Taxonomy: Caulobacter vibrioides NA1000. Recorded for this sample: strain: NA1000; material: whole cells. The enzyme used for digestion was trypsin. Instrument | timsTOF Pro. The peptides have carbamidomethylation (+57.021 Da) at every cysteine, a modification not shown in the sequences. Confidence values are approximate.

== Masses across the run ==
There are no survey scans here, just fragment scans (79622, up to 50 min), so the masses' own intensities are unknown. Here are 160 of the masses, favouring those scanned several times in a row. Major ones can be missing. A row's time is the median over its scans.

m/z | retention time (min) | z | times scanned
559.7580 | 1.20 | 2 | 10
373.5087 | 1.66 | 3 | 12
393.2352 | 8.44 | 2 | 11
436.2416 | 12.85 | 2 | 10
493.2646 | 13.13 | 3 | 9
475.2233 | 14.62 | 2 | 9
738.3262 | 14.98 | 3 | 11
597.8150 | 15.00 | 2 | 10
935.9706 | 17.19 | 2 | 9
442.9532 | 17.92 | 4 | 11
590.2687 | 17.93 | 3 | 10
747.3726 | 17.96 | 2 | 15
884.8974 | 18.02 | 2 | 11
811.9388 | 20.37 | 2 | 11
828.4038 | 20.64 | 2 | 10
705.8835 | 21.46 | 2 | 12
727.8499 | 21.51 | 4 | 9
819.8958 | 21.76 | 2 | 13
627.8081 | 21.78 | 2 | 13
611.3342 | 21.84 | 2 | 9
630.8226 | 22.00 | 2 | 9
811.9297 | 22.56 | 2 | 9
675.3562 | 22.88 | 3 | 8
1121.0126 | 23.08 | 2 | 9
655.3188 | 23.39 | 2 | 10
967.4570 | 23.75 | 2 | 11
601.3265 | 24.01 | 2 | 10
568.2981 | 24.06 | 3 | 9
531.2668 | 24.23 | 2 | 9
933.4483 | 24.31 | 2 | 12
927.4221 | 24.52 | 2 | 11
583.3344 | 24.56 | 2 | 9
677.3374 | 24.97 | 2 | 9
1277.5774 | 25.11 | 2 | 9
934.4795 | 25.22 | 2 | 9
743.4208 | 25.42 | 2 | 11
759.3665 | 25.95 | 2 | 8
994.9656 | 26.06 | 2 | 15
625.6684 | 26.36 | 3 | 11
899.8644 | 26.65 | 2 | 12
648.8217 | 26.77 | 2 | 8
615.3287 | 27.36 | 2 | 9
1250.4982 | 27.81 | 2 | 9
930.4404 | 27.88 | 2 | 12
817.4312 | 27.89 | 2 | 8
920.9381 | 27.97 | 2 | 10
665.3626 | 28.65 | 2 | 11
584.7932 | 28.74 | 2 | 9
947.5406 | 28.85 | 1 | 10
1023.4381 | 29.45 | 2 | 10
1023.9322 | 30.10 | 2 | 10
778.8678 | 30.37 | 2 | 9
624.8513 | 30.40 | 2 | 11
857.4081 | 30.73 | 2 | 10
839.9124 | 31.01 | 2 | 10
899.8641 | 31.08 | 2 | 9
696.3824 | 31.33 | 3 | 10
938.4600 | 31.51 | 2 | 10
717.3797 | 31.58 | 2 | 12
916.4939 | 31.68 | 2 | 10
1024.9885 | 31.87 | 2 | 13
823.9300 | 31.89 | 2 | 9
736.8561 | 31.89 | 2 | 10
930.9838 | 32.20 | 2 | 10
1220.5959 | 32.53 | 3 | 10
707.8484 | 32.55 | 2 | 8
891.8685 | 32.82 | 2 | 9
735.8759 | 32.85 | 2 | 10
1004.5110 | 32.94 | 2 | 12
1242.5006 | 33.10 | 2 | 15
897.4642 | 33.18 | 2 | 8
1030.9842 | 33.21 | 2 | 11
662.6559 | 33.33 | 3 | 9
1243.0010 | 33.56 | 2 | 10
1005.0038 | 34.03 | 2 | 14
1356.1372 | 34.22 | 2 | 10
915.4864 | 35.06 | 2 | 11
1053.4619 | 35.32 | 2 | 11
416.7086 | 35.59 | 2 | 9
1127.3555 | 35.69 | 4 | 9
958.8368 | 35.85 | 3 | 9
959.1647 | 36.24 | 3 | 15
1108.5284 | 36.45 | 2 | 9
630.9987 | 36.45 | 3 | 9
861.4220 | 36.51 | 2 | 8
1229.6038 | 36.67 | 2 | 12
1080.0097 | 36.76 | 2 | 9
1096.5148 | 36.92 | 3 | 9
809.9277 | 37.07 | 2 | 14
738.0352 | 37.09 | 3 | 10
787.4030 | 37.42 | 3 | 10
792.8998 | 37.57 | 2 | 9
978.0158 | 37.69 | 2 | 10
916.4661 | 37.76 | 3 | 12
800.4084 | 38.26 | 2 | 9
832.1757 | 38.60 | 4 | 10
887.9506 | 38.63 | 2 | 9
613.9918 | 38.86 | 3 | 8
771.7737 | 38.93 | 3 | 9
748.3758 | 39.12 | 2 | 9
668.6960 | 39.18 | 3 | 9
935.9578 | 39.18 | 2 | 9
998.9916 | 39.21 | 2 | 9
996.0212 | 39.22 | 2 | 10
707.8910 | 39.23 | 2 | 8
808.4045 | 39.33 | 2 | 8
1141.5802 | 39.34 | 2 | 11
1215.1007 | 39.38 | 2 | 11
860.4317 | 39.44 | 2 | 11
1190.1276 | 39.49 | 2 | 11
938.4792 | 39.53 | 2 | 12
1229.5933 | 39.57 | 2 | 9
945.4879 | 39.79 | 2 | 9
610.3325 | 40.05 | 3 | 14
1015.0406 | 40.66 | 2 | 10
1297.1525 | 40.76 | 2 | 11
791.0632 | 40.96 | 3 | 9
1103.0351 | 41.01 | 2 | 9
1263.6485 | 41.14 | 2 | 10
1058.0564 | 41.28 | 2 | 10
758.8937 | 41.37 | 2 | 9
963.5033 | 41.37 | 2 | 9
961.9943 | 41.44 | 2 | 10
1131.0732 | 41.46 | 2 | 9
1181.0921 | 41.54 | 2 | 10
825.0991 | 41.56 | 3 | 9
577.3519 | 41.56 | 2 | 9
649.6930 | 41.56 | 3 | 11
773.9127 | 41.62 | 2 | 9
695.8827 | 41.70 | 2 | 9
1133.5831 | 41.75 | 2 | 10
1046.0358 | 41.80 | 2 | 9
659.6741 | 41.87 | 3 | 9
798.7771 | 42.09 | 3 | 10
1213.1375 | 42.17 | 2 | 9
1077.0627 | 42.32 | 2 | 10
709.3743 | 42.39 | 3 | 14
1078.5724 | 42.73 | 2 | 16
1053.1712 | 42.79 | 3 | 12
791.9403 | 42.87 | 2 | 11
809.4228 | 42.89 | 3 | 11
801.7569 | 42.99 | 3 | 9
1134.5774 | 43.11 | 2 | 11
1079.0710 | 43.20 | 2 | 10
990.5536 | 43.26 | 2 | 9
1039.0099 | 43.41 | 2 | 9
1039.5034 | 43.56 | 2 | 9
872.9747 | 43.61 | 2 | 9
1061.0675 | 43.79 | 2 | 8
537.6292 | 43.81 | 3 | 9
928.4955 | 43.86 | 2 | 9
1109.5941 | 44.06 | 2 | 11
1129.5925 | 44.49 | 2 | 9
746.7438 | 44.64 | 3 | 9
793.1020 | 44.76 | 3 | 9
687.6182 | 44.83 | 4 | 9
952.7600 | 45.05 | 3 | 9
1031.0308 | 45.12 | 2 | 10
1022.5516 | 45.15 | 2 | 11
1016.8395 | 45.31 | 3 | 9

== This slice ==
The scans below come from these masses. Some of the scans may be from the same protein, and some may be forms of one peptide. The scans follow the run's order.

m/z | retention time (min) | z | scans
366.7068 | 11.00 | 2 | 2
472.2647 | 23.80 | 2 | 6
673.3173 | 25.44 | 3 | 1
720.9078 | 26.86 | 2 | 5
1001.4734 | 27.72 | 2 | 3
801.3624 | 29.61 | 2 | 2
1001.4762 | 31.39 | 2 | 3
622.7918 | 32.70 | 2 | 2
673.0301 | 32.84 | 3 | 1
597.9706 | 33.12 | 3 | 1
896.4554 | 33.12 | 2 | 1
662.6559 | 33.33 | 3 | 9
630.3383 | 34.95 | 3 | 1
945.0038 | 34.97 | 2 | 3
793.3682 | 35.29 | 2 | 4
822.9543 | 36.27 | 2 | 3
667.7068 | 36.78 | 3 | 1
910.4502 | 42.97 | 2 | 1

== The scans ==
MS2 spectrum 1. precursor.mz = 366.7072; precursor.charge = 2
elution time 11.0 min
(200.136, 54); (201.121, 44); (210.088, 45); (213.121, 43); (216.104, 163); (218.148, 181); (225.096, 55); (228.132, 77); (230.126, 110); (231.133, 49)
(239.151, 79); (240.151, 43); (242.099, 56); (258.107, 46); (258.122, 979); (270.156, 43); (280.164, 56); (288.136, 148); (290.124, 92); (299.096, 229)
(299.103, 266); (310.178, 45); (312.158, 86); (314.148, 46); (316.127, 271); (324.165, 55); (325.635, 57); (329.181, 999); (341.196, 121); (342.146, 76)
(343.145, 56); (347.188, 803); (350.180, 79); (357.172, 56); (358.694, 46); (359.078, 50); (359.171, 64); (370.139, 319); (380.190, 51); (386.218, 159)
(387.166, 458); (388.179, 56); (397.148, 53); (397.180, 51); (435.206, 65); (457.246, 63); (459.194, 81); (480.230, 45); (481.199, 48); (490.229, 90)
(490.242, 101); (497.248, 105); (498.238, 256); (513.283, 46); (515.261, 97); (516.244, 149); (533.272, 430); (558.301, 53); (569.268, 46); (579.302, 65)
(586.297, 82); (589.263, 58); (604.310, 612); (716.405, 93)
Suggested sequence: unassigned

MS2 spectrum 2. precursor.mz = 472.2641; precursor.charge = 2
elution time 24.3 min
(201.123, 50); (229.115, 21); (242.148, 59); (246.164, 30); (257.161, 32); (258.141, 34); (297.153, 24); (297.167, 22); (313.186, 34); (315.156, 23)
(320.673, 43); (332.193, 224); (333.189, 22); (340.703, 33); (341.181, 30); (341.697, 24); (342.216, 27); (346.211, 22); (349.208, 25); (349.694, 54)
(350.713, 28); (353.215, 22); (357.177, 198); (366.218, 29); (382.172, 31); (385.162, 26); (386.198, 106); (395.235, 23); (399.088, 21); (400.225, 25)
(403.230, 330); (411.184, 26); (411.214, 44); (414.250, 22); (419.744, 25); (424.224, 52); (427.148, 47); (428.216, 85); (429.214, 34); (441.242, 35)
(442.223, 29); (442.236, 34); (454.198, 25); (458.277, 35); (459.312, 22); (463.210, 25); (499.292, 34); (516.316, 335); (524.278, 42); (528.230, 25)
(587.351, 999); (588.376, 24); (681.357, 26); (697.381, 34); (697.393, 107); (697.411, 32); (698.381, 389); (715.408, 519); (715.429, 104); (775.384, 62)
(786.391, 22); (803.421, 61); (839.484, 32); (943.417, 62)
Suggested sequence: DLQAIAGQK (confidence 0.99)
From: Large ribosomal subunit protein uL5 (rplE, B8H4E6)
Assigned peaks: a2 at 201.123; b2 at 229.115; int. LQ at 242.148; y2-H2O at 257.161; y2-NH3 at 258.141; int. LQA at 313.186; y3 at 332.193; y7-NH3++ at 349.694; b3 at 357.177; y4-NH3 at 386.198; y4 at 403.230; b4-NH3 at 411.184; b4 at 428.216; y5-NH3 at 499.292; y5 at 516.316; b5-NH3 at 524.278; y6 at 587.351; y7-NH3 at 698.381; y7 at 715.408

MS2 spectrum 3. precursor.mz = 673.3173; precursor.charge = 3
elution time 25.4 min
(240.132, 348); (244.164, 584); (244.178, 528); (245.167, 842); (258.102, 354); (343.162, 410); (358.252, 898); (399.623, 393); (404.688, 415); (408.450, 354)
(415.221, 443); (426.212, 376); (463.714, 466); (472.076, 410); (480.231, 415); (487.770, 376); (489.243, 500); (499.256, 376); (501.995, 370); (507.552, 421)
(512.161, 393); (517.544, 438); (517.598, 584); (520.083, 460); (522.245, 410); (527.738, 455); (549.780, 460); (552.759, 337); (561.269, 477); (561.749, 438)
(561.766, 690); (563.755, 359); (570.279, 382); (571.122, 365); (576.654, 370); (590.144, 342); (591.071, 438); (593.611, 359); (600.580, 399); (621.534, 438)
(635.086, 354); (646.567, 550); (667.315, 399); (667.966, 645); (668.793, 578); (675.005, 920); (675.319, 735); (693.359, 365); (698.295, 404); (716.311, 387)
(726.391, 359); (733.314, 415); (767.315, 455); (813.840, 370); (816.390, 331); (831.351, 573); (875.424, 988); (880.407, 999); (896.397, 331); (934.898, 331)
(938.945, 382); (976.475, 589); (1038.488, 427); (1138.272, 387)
Suggested sequence: AAM(+15.99)KEQFGYTNEM(+15.99)QIPK (confidence 0.90)
From: Large ribosomal subunit protein uL5 (rplE, B8H4E6)
Assigned peaks: y2 at 244.164; y8-NH3++ at 480.231; y9-H2O++ at 561.269; y9-NH3++ at 561.766; b10-NH3++ at 563.755; y9++ at 570.279; prec-H2O+++ at 667.315; b6 at 675.319; b13++ at 767.315; b14++ at 831.351; y7 at 875.424; y8 at 976.475

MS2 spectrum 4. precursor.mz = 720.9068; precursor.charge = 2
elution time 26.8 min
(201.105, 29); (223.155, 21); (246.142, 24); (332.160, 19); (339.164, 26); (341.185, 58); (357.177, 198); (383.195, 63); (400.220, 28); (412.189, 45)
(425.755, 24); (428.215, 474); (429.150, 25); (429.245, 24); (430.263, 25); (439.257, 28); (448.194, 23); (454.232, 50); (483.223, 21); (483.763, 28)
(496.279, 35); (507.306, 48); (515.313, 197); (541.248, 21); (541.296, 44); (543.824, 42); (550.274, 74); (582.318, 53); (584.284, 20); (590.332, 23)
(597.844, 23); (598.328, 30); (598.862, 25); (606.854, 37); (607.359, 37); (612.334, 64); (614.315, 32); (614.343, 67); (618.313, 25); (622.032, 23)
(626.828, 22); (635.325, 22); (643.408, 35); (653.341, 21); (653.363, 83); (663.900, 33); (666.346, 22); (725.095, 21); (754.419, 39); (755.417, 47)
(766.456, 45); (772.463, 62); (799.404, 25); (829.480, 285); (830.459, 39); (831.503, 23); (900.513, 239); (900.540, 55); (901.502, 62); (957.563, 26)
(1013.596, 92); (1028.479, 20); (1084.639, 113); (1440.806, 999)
Against scan 2, the neutral mass is about 497.29 Da heavier. The peaks in common include that scan's b3 and b4. Shifted by that mass: that scan's y3 to 829.480 (y8 here), y4 to 900.513 (y9 here), y5 to 1013.596 (y10 here), y6 to 1084.639 (y11 here).
Suggested sequence: DLQAIAGQ(+0.98)KPVATK (confidence 0.98)
From: Large ribosomal subunit protein uL5 (rplE, B8H4E6)
Assigned peaks: b3-H2O at 339.164; b3 at 357.177; a4 at 400.220; b4 at 428.215; y10++ at 507.306; y5 at 515.313; b5 at 541.296; y12-H2O++ at 597.844; y12-NH3++ at 598.328; y12++ at 606.854; y12++ isotope at 607.359; b6 at 612.334; y6 at 643.408; y7-NH3 at 755.417; y7 at 772.463; y8 at 829.480; y9 at 900.513; y10 at 1013.596; y11 at 1084.639; prec at 1440.806

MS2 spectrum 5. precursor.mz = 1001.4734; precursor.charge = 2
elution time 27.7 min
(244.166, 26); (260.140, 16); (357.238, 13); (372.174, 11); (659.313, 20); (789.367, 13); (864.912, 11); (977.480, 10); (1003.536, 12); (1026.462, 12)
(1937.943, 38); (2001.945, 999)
Suggested sequence: AAMKEQFGYTNEM(+15.99)QIPK (confidence 0.90)
From: Large ribosomal subunit protein uL5 (rplE, B8H4E6)
Assigned peaks: y2 at 244.166; b6 at 659.313; b7-NH3 at 789.367; y14++ at 864.912; b9 at 1026.462; prec at 2001.945

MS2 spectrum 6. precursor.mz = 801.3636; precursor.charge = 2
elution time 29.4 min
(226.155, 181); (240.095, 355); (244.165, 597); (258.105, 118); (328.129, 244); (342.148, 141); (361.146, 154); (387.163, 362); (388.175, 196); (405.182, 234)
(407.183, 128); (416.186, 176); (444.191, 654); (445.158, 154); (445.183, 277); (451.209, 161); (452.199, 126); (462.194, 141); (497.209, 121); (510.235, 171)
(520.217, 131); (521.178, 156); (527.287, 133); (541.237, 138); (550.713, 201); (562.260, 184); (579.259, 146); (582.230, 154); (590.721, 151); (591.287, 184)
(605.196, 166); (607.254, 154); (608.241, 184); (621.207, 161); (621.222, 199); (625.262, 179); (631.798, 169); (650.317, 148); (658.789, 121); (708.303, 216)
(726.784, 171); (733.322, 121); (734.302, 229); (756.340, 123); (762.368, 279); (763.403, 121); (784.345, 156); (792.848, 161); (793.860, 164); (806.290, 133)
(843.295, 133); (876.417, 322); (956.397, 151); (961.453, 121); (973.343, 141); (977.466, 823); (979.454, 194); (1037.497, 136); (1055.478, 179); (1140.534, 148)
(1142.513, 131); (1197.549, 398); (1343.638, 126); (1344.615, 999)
Suggested sequence: EQFGYTNEM(+15.99)Q(+0.98)IPK (confidence 0.85); EQFGYTN(+0.98)EM(+15.99)QIPK (confidence 0.10)
The site of the modification is ambiguous.
From: Large ribosomal subunit protein uL5 (rplE, B8H4E6)
Assigned peaks (best match): y2-H2O at 226.155; b2-H2O at 240.095; y2 at 244.165; b2 at 258.105; b3-H2O at 387.163; b3 at 405.182; b4-H2O at 444.191; b4 at 462.194; y9-NH3++ at 562.260; b5-H2O at 607.254; b5-NH3 at 608.241; b5 at 625.262; b6-H2O at 708.303; y6 at 762.368; prec-NH3++ at 792.848; y7 at 876.417; y8 at 977.466; y9 at 1140.534; y10 at 1197.549; y11 at 1344.615

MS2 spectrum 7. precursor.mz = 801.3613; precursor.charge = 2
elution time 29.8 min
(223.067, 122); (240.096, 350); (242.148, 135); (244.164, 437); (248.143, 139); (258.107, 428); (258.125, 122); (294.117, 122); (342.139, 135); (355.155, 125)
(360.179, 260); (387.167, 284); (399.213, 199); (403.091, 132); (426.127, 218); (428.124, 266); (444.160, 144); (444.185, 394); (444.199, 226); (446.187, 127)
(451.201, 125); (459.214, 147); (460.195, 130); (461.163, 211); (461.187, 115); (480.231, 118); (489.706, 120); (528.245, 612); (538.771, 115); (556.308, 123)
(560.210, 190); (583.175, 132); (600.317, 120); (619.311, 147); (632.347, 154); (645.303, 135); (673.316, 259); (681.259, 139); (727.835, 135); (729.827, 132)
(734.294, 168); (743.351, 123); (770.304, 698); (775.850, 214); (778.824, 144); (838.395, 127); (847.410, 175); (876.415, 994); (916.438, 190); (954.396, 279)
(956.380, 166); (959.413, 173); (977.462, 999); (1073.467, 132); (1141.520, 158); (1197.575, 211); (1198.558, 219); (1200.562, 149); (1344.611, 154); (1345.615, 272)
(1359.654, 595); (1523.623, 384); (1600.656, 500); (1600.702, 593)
Same precursor as scan 6 and at about the same time. A modification may sit on another residue here, which would move the fragments between the two sites. The peaks in common include that scan's b2, y2, y7, y8 and y11.
Suggested sequence: EQFGYTN(+0.98)EM(+15.99)QIPK (confidence 0.70)
From: Large ribosomal subunit protein uL5 (rplE, B8H4E6), if the peptide is right
Assigned peaks: b2-H2O at 240.096; y2 at 244.164; b2 at 258.107; b3-H2O at 387.167; b4-H2O at 444.185; y8-H2O++ at 480.231; y5 at 632.347; y12-H2O++ at 727.835; y7 at 876.415; y8 at 977.462; y11 at 1344.611

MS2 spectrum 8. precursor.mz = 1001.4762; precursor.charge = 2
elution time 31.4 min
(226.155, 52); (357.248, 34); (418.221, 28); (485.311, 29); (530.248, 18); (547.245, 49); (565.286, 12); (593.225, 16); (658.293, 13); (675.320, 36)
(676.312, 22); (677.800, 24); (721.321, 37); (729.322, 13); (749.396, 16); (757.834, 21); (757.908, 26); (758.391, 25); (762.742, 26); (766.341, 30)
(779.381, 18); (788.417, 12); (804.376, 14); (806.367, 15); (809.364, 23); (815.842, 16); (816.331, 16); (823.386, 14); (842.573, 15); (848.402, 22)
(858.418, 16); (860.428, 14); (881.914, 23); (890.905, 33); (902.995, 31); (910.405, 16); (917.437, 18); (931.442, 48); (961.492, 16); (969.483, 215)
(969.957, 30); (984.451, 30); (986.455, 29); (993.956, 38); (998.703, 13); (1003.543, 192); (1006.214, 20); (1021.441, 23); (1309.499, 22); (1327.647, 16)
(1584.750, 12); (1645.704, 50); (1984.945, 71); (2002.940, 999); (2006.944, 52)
Suggested sequence: AAM(+15.99)KEQFGYTNEMQIPK (confidence 0.90)
From: Large ribosomal subunit protein uL5 (rplE, B8H4E6)
Assigned peaks: y2-H2O at 226.155; y3 at 357.248; y4 at 485.311; b5 at 547.245; b6-NH3 at 658.293; b6 at 675.320; b7-CH4SO at 758.391; b7-H2O at 804.376; y14-NH3++ at 848.402; prec-CH4SO++ at 969.483; y11 at 1327.647; y13 at 1584.750; b14 at 1645.704

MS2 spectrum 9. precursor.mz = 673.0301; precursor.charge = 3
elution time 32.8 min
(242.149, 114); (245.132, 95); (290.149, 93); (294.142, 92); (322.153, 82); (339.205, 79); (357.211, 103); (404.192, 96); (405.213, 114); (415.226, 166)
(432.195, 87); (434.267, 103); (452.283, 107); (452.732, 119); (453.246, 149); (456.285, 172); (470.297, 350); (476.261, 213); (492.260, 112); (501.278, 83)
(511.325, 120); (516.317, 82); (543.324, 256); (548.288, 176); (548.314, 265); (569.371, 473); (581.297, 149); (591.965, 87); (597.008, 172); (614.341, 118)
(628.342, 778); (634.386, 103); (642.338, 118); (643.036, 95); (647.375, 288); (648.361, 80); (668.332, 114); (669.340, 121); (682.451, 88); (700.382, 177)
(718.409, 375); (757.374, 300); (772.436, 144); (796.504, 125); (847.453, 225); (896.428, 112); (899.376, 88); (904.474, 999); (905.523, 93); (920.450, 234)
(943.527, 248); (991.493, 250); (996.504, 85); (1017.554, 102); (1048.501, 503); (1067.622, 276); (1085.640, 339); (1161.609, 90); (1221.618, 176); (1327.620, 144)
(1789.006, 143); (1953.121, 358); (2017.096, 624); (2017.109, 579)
Suggested sequence: LDKIVLNM(+15.99)GIGEAVADSKK (confidence 0.90)
From: Large ribosomal subunit protein uL5 (rplE, B8H4E6)
Assigned peaks: int. AVA at 242.149; b3-H2O at 339.205; b3 at 357.211; y8-H2O++ at 415.226; b4-H2O at 452.283; y9++ at 452.732; int. DKIV at 456.285; b4 at 470.297; b9-NH3++ at 492.260; y5 at 548.314; b5 at 569.371; y6 at 647.375; y13++ at 668.332; b6 at 682.451; y7 at 718.409; b7 at 796.504; y8 at 847.453; y9 at 904.474; b8 at 943.527; y10 at 1017.554; y12 at 1221.618; y17 at 1789.006; prec at 2017.096

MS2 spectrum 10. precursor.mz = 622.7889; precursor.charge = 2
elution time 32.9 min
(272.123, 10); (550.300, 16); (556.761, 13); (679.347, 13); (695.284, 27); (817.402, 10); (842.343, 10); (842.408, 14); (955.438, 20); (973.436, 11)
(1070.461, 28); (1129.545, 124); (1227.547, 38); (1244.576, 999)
Suggested sequence: DRMYEFLDR (confidence 0.99)
From: Large ribosomal subunit protein uL5 (rplE, B8H4E6)
Assigned peaks: y4 at 550.300; y8-NH3++ at 556.761; y5 at 679.347; b5 at 695.284; b6 at 842.343; y6 at 842.408; b7 at 955.438; y7 at 973.436; b8 at 1070.461; y8 at 1129.545; prec at 1244.576

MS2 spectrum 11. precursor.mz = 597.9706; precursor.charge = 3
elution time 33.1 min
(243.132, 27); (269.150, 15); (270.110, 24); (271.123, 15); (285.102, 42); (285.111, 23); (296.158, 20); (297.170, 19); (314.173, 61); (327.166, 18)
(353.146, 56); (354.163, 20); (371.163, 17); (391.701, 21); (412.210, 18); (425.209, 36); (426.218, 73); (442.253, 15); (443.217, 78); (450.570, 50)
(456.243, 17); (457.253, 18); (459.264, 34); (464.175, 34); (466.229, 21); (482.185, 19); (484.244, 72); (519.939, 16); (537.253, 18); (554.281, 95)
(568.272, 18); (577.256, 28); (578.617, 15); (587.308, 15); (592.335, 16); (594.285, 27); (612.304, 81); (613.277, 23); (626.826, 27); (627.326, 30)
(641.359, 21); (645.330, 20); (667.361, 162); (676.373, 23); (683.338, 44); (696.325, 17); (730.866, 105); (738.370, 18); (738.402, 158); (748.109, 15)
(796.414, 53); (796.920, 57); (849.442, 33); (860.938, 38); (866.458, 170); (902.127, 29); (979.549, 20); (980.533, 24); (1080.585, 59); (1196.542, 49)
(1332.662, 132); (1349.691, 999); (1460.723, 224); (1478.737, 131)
Suggested sequence: AELEPGDTLQAIQNHR (confidence 0.99)
From: Conserved hypothetical cytosolic protein (CCNA_00524, A0A0H3C5N5)
Assigned peaks: int. PGD at 270.110; b3-H2O at 296.158; b3 at 314.173; b4-H2O at 425.209; y3 at 426.218; b4 at 443.217; int. PGDTL at 484.244; y4-NH3 at 537.253; y4 at 554.281; int. PGDTLQ at 612.304; y11++ at 626.826; y11++ isotope at 627.326; y5 at 667.361; y13-H2O++ at 730.866; y6 at 738.402; y14++ at 796.414; y14++ isotope at 796.920; y7-NH3 at 849.442; y15++ at 860.938; y7 at 866.458; y8 at 979.549; y9 at 1080.585; y12-NH3 at 1332.662; y12 at 1349.691; y13-H2O at 1460.723; y13 at 1478.737

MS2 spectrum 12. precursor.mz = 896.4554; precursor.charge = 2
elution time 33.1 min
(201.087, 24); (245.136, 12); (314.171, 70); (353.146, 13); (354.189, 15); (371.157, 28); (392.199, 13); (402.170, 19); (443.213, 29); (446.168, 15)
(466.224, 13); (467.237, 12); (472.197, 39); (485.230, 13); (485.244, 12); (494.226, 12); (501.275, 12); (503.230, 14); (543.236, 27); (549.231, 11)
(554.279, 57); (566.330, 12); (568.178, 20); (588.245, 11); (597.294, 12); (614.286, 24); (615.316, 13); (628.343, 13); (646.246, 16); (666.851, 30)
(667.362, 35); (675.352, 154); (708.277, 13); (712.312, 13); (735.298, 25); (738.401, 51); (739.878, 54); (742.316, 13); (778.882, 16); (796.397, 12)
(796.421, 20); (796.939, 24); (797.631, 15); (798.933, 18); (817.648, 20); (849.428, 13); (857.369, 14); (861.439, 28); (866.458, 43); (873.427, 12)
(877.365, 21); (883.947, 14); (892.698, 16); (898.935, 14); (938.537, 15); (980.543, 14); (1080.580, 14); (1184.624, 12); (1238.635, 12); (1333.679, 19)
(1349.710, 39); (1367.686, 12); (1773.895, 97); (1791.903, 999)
The same neutral mass as scan 11, at another charge and at about the same time. Recurring here: that scan's b4, y4, y5, y6, y7, y9, y12 and y14++.
Suggested sequence: AELEPGDTLQAIQNHR (confidence 0.99)
From: Conserved hypothetical cytosolic protein (CCNA_00524, A0A0H3C5N5)
Assigned peaks: b2 at 201.087; b3 at 314.171; int. PGDT at 371.157; b4 at 443.213; y4 at 554.279; b6 at 597.294; y5 at 667.362; y12++ at 675.352; b7 at 712.312; y6 at 738.401; y13++ at 739.878; y14++ at 796.421; y7-NH3 at 849.428; y7 at 866.458; y9 at 1080.580; b12 at 1238.635; y12 at 1349.710; prec at 1791.903

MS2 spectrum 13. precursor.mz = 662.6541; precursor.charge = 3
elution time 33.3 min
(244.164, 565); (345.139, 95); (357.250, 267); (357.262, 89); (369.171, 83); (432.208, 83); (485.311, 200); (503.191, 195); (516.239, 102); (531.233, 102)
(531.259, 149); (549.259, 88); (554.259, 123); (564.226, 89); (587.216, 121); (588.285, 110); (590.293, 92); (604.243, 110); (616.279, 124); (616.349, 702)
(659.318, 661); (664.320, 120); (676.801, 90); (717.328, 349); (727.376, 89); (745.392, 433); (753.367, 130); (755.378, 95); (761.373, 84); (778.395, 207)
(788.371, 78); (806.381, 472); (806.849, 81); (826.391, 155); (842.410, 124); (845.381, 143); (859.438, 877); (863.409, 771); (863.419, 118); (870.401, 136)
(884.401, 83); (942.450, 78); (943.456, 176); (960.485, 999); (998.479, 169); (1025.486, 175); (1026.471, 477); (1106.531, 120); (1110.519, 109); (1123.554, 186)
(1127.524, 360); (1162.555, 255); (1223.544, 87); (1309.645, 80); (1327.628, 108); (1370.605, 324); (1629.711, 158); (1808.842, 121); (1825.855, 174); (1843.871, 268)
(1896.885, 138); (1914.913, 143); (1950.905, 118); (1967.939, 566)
Relative to scan 5, the neutral mass is about 15.99 Da lighter. The peaks in common include scan 5's b6, b9 and y2.
Suggested sequence: AAMKEQFGYTNEMQIPK (confidence 0.99)
From: Large ribosomal subunit protein uL5 (rplE, B8H4E6)
Assigned peaks: y2 at 244.164; int. TNE at 345.139; y3 at 357.250; b8++ at 432.208; y4 at 485.311; int. NEMQ at 503.191; b5 at 531.259; y5 at 616.349; b6 at 659.318; y11++ at 664.320; b12-H2O++ at 676.801; y6-H2O at 727.376; y6 at 745.392; a7 at 778.395; b7-H2O at 788.371; b7 at 806.381; b14-NH3++ at 806.849; y7-NH3 at 842.410; y7 at 859.438; b8 at 863.409; y8-NH3 at 943.456; y8 at 960.485; a9 at 998.479; b9 at 1026.471; y9-NH3 at 1106.531; y9 at 1123.554; b10 at 1127.524; y10-H2O at 1162.555; b11-H2O at 1223.544; y11 at 1327.628; b12 at 1370.605; b14 at 1629.711; y15-H2O at 1825.855; y15 at 1843.871; y16-H2O at 1896.885; y16 at 1914.913

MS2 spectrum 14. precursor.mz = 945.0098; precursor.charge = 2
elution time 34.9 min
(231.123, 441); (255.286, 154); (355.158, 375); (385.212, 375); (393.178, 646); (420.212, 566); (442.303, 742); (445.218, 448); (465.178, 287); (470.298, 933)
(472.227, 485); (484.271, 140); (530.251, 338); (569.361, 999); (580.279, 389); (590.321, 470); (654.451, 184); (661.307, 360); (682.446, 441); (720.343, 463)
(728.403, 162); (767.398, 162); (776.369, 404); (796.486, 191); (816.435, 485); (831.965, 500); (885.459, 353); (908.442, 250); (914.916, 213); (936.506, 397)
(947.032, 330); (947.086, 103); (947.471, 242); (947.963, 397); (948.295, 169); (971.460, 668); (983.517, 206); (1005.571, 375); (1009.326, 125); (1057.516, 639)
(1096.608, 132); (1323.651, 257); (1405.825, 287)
Relative to scan 9, this peptide measures about 128.06 Da lighter. Shared peaks include that scan's b4, b5, b6 and b7.
Suggested sequence: LDKIVLNM(+15.99)GIGEAVADSK (confidence 0.90)
From: Large ribosomal subunit protein uL5 (rplE, B8H4E6)
Assigned peaks: y4 at 420.212; a4 at 442.303; b4 at 470.298; b5 at 569.361; y6 at 590.321; a6 at 654.451; b6 at 682.446; y8 at 776.369; b7 at 796.486; prec-NH3++ at 936.506; b9-NH3 at 983.517; b10-NH3 at 1096.608

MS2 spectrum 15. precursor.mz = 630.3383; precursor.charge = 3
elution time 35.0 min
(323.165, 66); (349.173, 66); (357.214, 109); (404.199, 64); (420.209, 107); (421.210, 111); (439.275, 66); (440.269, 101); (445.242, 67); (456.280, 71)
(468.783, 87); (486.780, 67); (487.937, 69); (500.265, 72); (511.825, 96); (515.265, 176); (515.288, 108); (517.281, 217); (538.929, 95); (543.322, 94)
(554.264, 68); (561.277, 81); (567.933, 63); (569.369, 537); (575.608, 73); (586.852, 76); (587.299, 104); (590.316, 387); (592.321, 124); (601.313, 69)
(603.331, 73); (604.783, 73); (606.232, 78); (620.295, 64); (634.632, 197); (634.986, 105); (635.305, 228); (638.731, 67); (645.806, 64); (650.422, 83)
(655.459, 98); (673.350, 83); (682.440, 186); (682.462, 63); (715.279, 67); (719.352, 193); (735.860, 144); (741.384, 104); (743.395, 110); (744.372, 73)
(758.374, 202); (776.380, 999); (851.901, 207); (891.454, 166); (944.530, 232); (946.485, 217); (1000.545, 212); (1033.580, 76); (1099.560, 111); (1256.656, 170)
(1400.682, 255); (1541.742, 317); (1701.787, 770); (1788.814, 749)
The same neutral mass as scan 14, at another charge and at about the same time. Shared peaks include that scan's b5, y4, y6 and y8.
Suggested sequence: LDKIVLNM(+15.99)GIGEAVADSK (confidence 0.99)
From: Large ribosomal subunit protein uL5 (rplE, B8H4E6)
Assigned peaks: y3 at 349.173; b3 at 357.214; y4 at 420.209; int. DKIV at 456.280; b5 at 569.369; y6 at 590.316; y7 at 719.352; y8-H2O at 758.374; y8 at 776.380; y10 at 946.485; b9 at 1000.545; y13-CH4SO at 1256.656

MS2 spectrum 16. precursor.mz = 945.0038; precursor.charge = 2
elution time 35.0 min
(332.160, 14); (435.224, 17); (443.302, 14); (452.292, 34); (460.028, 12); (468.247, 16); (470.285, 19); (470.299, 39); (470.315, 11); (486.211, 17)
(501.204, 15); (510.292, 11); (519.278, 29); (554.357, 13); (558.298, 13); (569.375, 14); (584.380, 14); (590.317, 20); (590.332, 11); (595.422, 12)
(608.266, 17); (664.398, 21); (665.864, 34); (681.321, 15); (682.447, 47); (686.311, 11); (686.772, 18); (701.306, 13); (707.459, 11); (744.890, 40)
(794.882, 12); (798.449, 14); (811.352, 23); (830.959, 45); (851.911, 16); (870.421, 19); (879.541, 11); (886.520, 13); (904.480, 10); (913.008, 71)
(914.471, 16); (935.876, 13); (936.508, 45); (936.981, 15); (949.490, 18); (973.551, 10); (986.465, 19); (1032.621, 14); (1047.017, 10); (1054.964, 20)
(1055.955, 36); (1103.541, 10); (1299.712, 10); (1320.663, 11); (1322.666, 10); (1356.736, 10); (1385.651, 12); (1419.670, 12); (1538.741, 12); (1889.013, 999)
Same precursor as scan 14 and at about the same time. Shared peaks include that scan's b4, b5, b6 and y6.
Suggested sequence: LDKIVLNM(+15.99)GIGEAVADSK (confidence 0.90)
From: Large ribosomal subunit protein uL5 (rplE, B8H4E6)
Assigned peaks: b4-H2O at 452.292; b4 at 470.299; y5 at 519.278; b5 at 569.375; y6 at 590.317; b6 at 682.447; y16++ at 830.959; b8-CH4SO at 879.541; prec-CH4SO++ at 913.008; prec-NH3++ at 936.508; b12 at 1299.712; y13 at 1320.663; prec at 1889.013

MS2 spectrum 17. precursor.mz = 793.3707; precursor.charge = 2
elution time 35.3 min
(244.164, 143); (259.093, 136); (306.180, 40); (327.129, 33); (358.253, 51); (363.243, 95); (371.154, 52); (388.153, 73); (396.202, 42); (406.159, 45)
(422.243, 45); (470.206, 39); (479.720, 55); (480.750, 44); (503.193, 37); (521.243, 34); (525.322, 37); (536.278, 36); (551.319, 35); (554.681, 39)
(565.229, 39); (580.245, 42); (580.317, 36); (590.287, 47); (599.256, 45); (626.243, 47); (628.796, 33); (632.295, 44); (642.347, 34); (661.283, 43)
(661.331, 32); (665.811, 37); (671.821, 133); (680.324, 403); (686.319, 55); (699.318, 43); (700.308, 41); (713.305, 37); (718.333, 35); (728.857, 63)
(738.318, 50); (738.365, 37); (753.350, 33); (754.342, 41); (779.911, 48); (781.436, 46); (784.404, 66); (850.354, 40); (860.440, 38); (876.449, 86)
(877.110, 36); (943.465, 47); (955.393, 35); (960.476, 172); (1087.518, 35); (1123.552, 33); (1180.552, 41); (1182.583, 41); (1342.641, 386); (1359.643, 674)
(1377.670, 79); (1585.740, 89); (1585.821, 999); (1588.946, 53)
Suggested sequence: EQ(+0.98)FGYTNEMQIPK (confidence 0.35)
From: Large ribosomal subunit protein uL5 (rplE, B8H4E6), if the peptide is right
Assigned peaks: y2 at 244.164; b2 at 259.093; b3-H2O at 388.153; b3 at 406.159; y8++ at 480.750; b5 at 626.243; y8-NH3 at 943.465; y8 at 960.476; y9 at 1123.552; y10 at 1180.552

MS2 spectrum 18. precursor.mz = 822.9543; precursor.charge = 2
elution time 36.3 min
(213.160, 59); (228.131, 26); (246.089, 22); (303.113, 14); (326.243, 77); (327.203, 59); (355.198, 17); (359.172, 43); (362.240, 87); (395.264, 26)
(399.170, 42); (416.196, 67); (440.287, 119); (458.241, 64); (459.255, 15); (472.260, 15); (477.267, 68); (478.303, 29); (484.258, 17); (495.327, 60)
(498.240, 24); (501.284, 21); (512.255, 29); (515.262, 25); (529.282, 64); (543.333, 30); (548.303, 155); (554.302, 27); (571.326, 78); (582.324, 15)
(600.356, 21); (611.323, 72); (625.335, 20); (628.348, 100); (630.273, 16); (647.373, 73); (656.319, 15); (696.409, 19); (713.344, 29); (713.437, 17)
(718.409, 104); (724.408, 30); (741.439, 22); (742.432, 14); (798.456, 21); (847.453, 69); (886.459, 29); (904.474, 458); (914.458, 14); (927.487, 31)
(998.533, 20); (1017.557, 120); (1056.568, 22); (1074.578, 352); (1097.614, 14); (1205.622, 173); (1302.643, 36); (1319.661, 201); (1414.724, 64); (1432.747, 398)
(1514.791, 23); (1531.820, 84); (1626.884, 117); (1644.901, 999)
Relative to scan 9, this peptide measures about 372.17 Da lighter. The peaks in common include that scan's y5, y6, y7, y8, y9 and y10.
Suggested sequence: IVLNMGIGEAVADSKK (confidence 0.99)
From: Large ribosomal subunit protein uL5 (rplE, B8H4E6)
Assigned peaks: b2 at 213.160; int. NM at 246.089; int. NMG at 303.113; b3 at 326.243; int. VLN at 327.203; int. LNM at 359.172; y3 at 362.240; int. LNMG at 416.196; b4 at 440.287; int. VLNM at 458.241; y4-H2O at 459.255; y4 at 477.267; y11-NH3++ at 529.282; a5 at 543.333; y5 at 548.303; b5-NH3 at 554.302; b5 at 571.326; a6 at 600.356; b6-NH3 at 611.323; b6 at 628.348; y6 at 647.373; a7 at 713.437; y7 at 718.409; b7-NH3 at 724.408; b7 at 741.439; b8 at 798.456; y8 at 847.453; y9-H2O at 886.459; y9 at 904.474; b10 at 998.533; y10 at 1017.557; y11-H2O at 1056.568; y11 at 1074.578; y12 at 1205.622; y13-NH3 at 1302.643; y13 at 1319.661; y14-H2O at 1414.724; y14 at 1432.747; y15-NH3 at 1514.791; y15 at 1531.820; prec at 1644.901

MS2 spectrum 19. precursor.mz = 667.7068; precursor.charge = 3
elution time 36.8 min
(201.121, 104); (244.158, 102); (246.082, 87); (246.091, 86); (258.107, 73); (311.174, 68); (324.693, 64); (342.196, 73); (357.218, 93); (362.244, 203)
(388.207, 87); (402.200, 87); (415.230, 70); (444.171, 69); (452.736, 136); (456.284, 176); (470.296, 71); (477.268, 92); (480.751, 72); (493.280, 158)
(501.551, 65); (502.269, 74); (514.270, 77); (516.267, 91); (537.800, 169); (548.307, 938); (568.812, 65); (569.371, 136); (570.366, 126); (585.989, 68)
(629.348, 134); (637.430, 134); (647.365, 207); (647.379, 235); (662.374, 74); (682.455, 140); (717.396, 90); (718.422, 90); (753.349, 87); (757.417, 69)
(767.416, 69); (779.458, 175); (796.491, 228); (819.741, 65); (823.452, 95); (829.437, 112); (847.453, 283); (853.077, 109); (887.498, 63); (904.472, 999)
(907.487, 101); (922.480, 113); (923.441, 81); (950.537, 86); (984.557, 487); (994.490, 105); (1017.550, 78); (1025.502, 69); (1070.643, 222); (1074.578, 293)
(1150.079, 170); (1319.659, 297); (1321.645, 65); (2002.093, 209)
Compared with scan 9, the neutral mass is about 15.97 Da lighter. The peaks in common include scan 9's b7, y5, y6, y7, y8, y9, y9++ and y10.
Suggested sequence: LDKIVLNMGIGEAVADSKK (confidence 0.99)
From: Large ribosomal subunit protein uL5 (rplE, B8H4E6)
Assigned peaks: a2 at 201.121; int. NM at 246.091; int. GEA at 258.107; b3 at 357.218; y3 at 362.244; int. ADSK at 402.200; y8-H2O++ at 415.230; y9++ at 452.736; int. DKIV at 456.284; b4 at 470.296; y4 at 477.268; y11++ at 537.800; y5 at 548.307; b5 at 569.371; y6 at 647.365; b6 at 682.455; y7 at 718.422; y15-H2O++ at 757.417; b7-NH3 at 779.458; b7 at 796.491; y8-H2O at 829.437; y8 at 847.453; y9 at 904.472; b9 at 984.557; y10 at 1017.550; y11 at 1074.578; y13 at 1319.659

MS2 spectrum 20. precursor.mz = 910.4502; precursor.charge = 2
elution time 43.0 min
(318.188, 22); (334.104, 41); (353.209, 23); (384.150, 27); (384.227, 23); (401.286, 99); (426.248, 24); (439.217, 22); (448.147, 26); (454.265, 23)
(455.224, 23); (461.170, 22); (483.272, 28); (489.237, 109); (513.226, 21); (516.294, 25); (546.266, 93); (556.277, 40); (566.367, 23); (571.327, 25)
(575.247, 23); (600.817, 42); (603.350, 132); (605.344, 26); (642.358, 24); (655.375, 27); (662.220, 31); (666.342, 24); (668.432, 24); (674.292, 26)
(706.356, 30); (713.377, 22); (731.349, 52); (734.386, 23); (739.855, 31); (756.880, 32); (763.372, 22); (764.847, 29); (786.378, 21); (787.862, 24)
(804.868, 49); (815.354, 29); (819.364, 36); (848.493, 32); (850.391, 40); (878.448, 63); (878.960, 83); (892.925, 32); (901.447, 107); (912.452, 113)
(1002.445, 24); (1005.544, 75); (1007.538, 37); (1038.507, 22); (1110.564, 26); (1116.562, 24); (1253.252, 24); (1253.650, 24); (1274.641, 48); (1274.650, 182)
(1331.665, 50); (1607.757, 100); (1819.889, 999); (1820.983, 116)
Suggested sequence: LVEM(+15.99)GPGDGTLMSDLLR (confidence 0.99)
From: Conserved hypothetical cytosolic protein (CCNA_00524, A0A0H3C5N5)
Assigned peaks: y3 at 401.286; b4 at 489.237; b5 at 546.266; y5 at 603.350; y13++ at 666.342; y14-NH3++ at 731.349; y6 at 734.386; y14++ at 739.855; b8 at 815.354; prec-CH4SO++ at 878.448; prec-H2O++ at 901.447; y9 at 1005.544; y12 at 1274.641; y13 at 1331.665; y15 at 1607.757; prec at 1819.889

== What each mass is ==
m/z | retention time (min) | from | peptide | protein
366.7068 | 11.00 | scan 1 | unknown | -
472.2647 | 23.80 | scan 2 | DLQAIAGQK | rplE
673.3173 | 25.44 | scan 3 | AAM(+15.99)KEQFGYTNEM(+15.99)QIPK | rplE
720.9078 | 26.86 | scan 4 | DLQAIAGQ(+0.98)KPVATK | rplE
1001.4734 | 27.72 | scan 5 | AAMKEQFGYTNEM(+15.99)QIPK | rplE
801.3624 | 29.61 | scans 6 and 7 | EQFGYTNEM(+15.99)Q(+0.98)IPK (site uncertain) | rplE
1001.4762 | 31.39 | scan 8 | AAM(+15.99)KEQFGYTNEMQIPK | rplE
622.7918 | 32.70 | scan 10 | DRMYEFLDR | rplE
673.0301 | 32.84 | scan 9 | LDKIVLNM(+15.99)GIGEAVADSKK | rplE
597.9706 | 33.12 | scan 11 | AELEPGDTLQAIQNHR | Conserved hypothetical cytosolic protein (A0A0H3C5N5)
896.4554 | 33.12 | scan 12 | AELEPGDTLQAIQNHR | Conserved hypothetical cytosolic protein (A0A0H3C5N5)
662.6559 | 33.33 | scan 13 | AAMKEQFGYTNEMQIPK | rplE
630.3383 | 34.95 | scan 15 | LDKIVLNM(+15.99)GIGEAVADSK | rplE
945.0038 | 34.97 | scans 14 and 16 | LDKIVLNM(+15.99)GIGEAVADSK | rplE
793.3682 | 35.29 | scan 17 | EQ(+0.98)FGYTNEMQIPK (only a guess) | rplE, if the peptide is right
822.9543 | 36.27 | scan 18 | IVLNMGIGEAVADSKK | rplE
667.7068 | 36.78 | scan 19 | LDKIVLNMGIGEAVADSKK | rplE
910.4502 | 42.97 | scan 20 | LVEM(+15.99)GPGDGTLMSDLLR | Conserved hypothetical cytosolic protein (A0A0H3C5N5)

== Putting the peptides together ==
- Scans 2, 3, 4, 5, 6, 8, 9, 10, 13, 14, 15, 16, 18 and 19: 8 peptides of Large ribosomal subunit protein uL5 (rplE, B8H4E6). These scans cover residues 20-55, 62-75 and 100-108 of its 185 residues. Scans 7 and 17 may belong here too.
- Scans 11, 12 and 20: 2 peptides of Conserved hypothetical cytosolic protein (CCNA_00524, A0A0H3C5N5). These scans cover residues 80-96 and 257-272 of its 374 residues.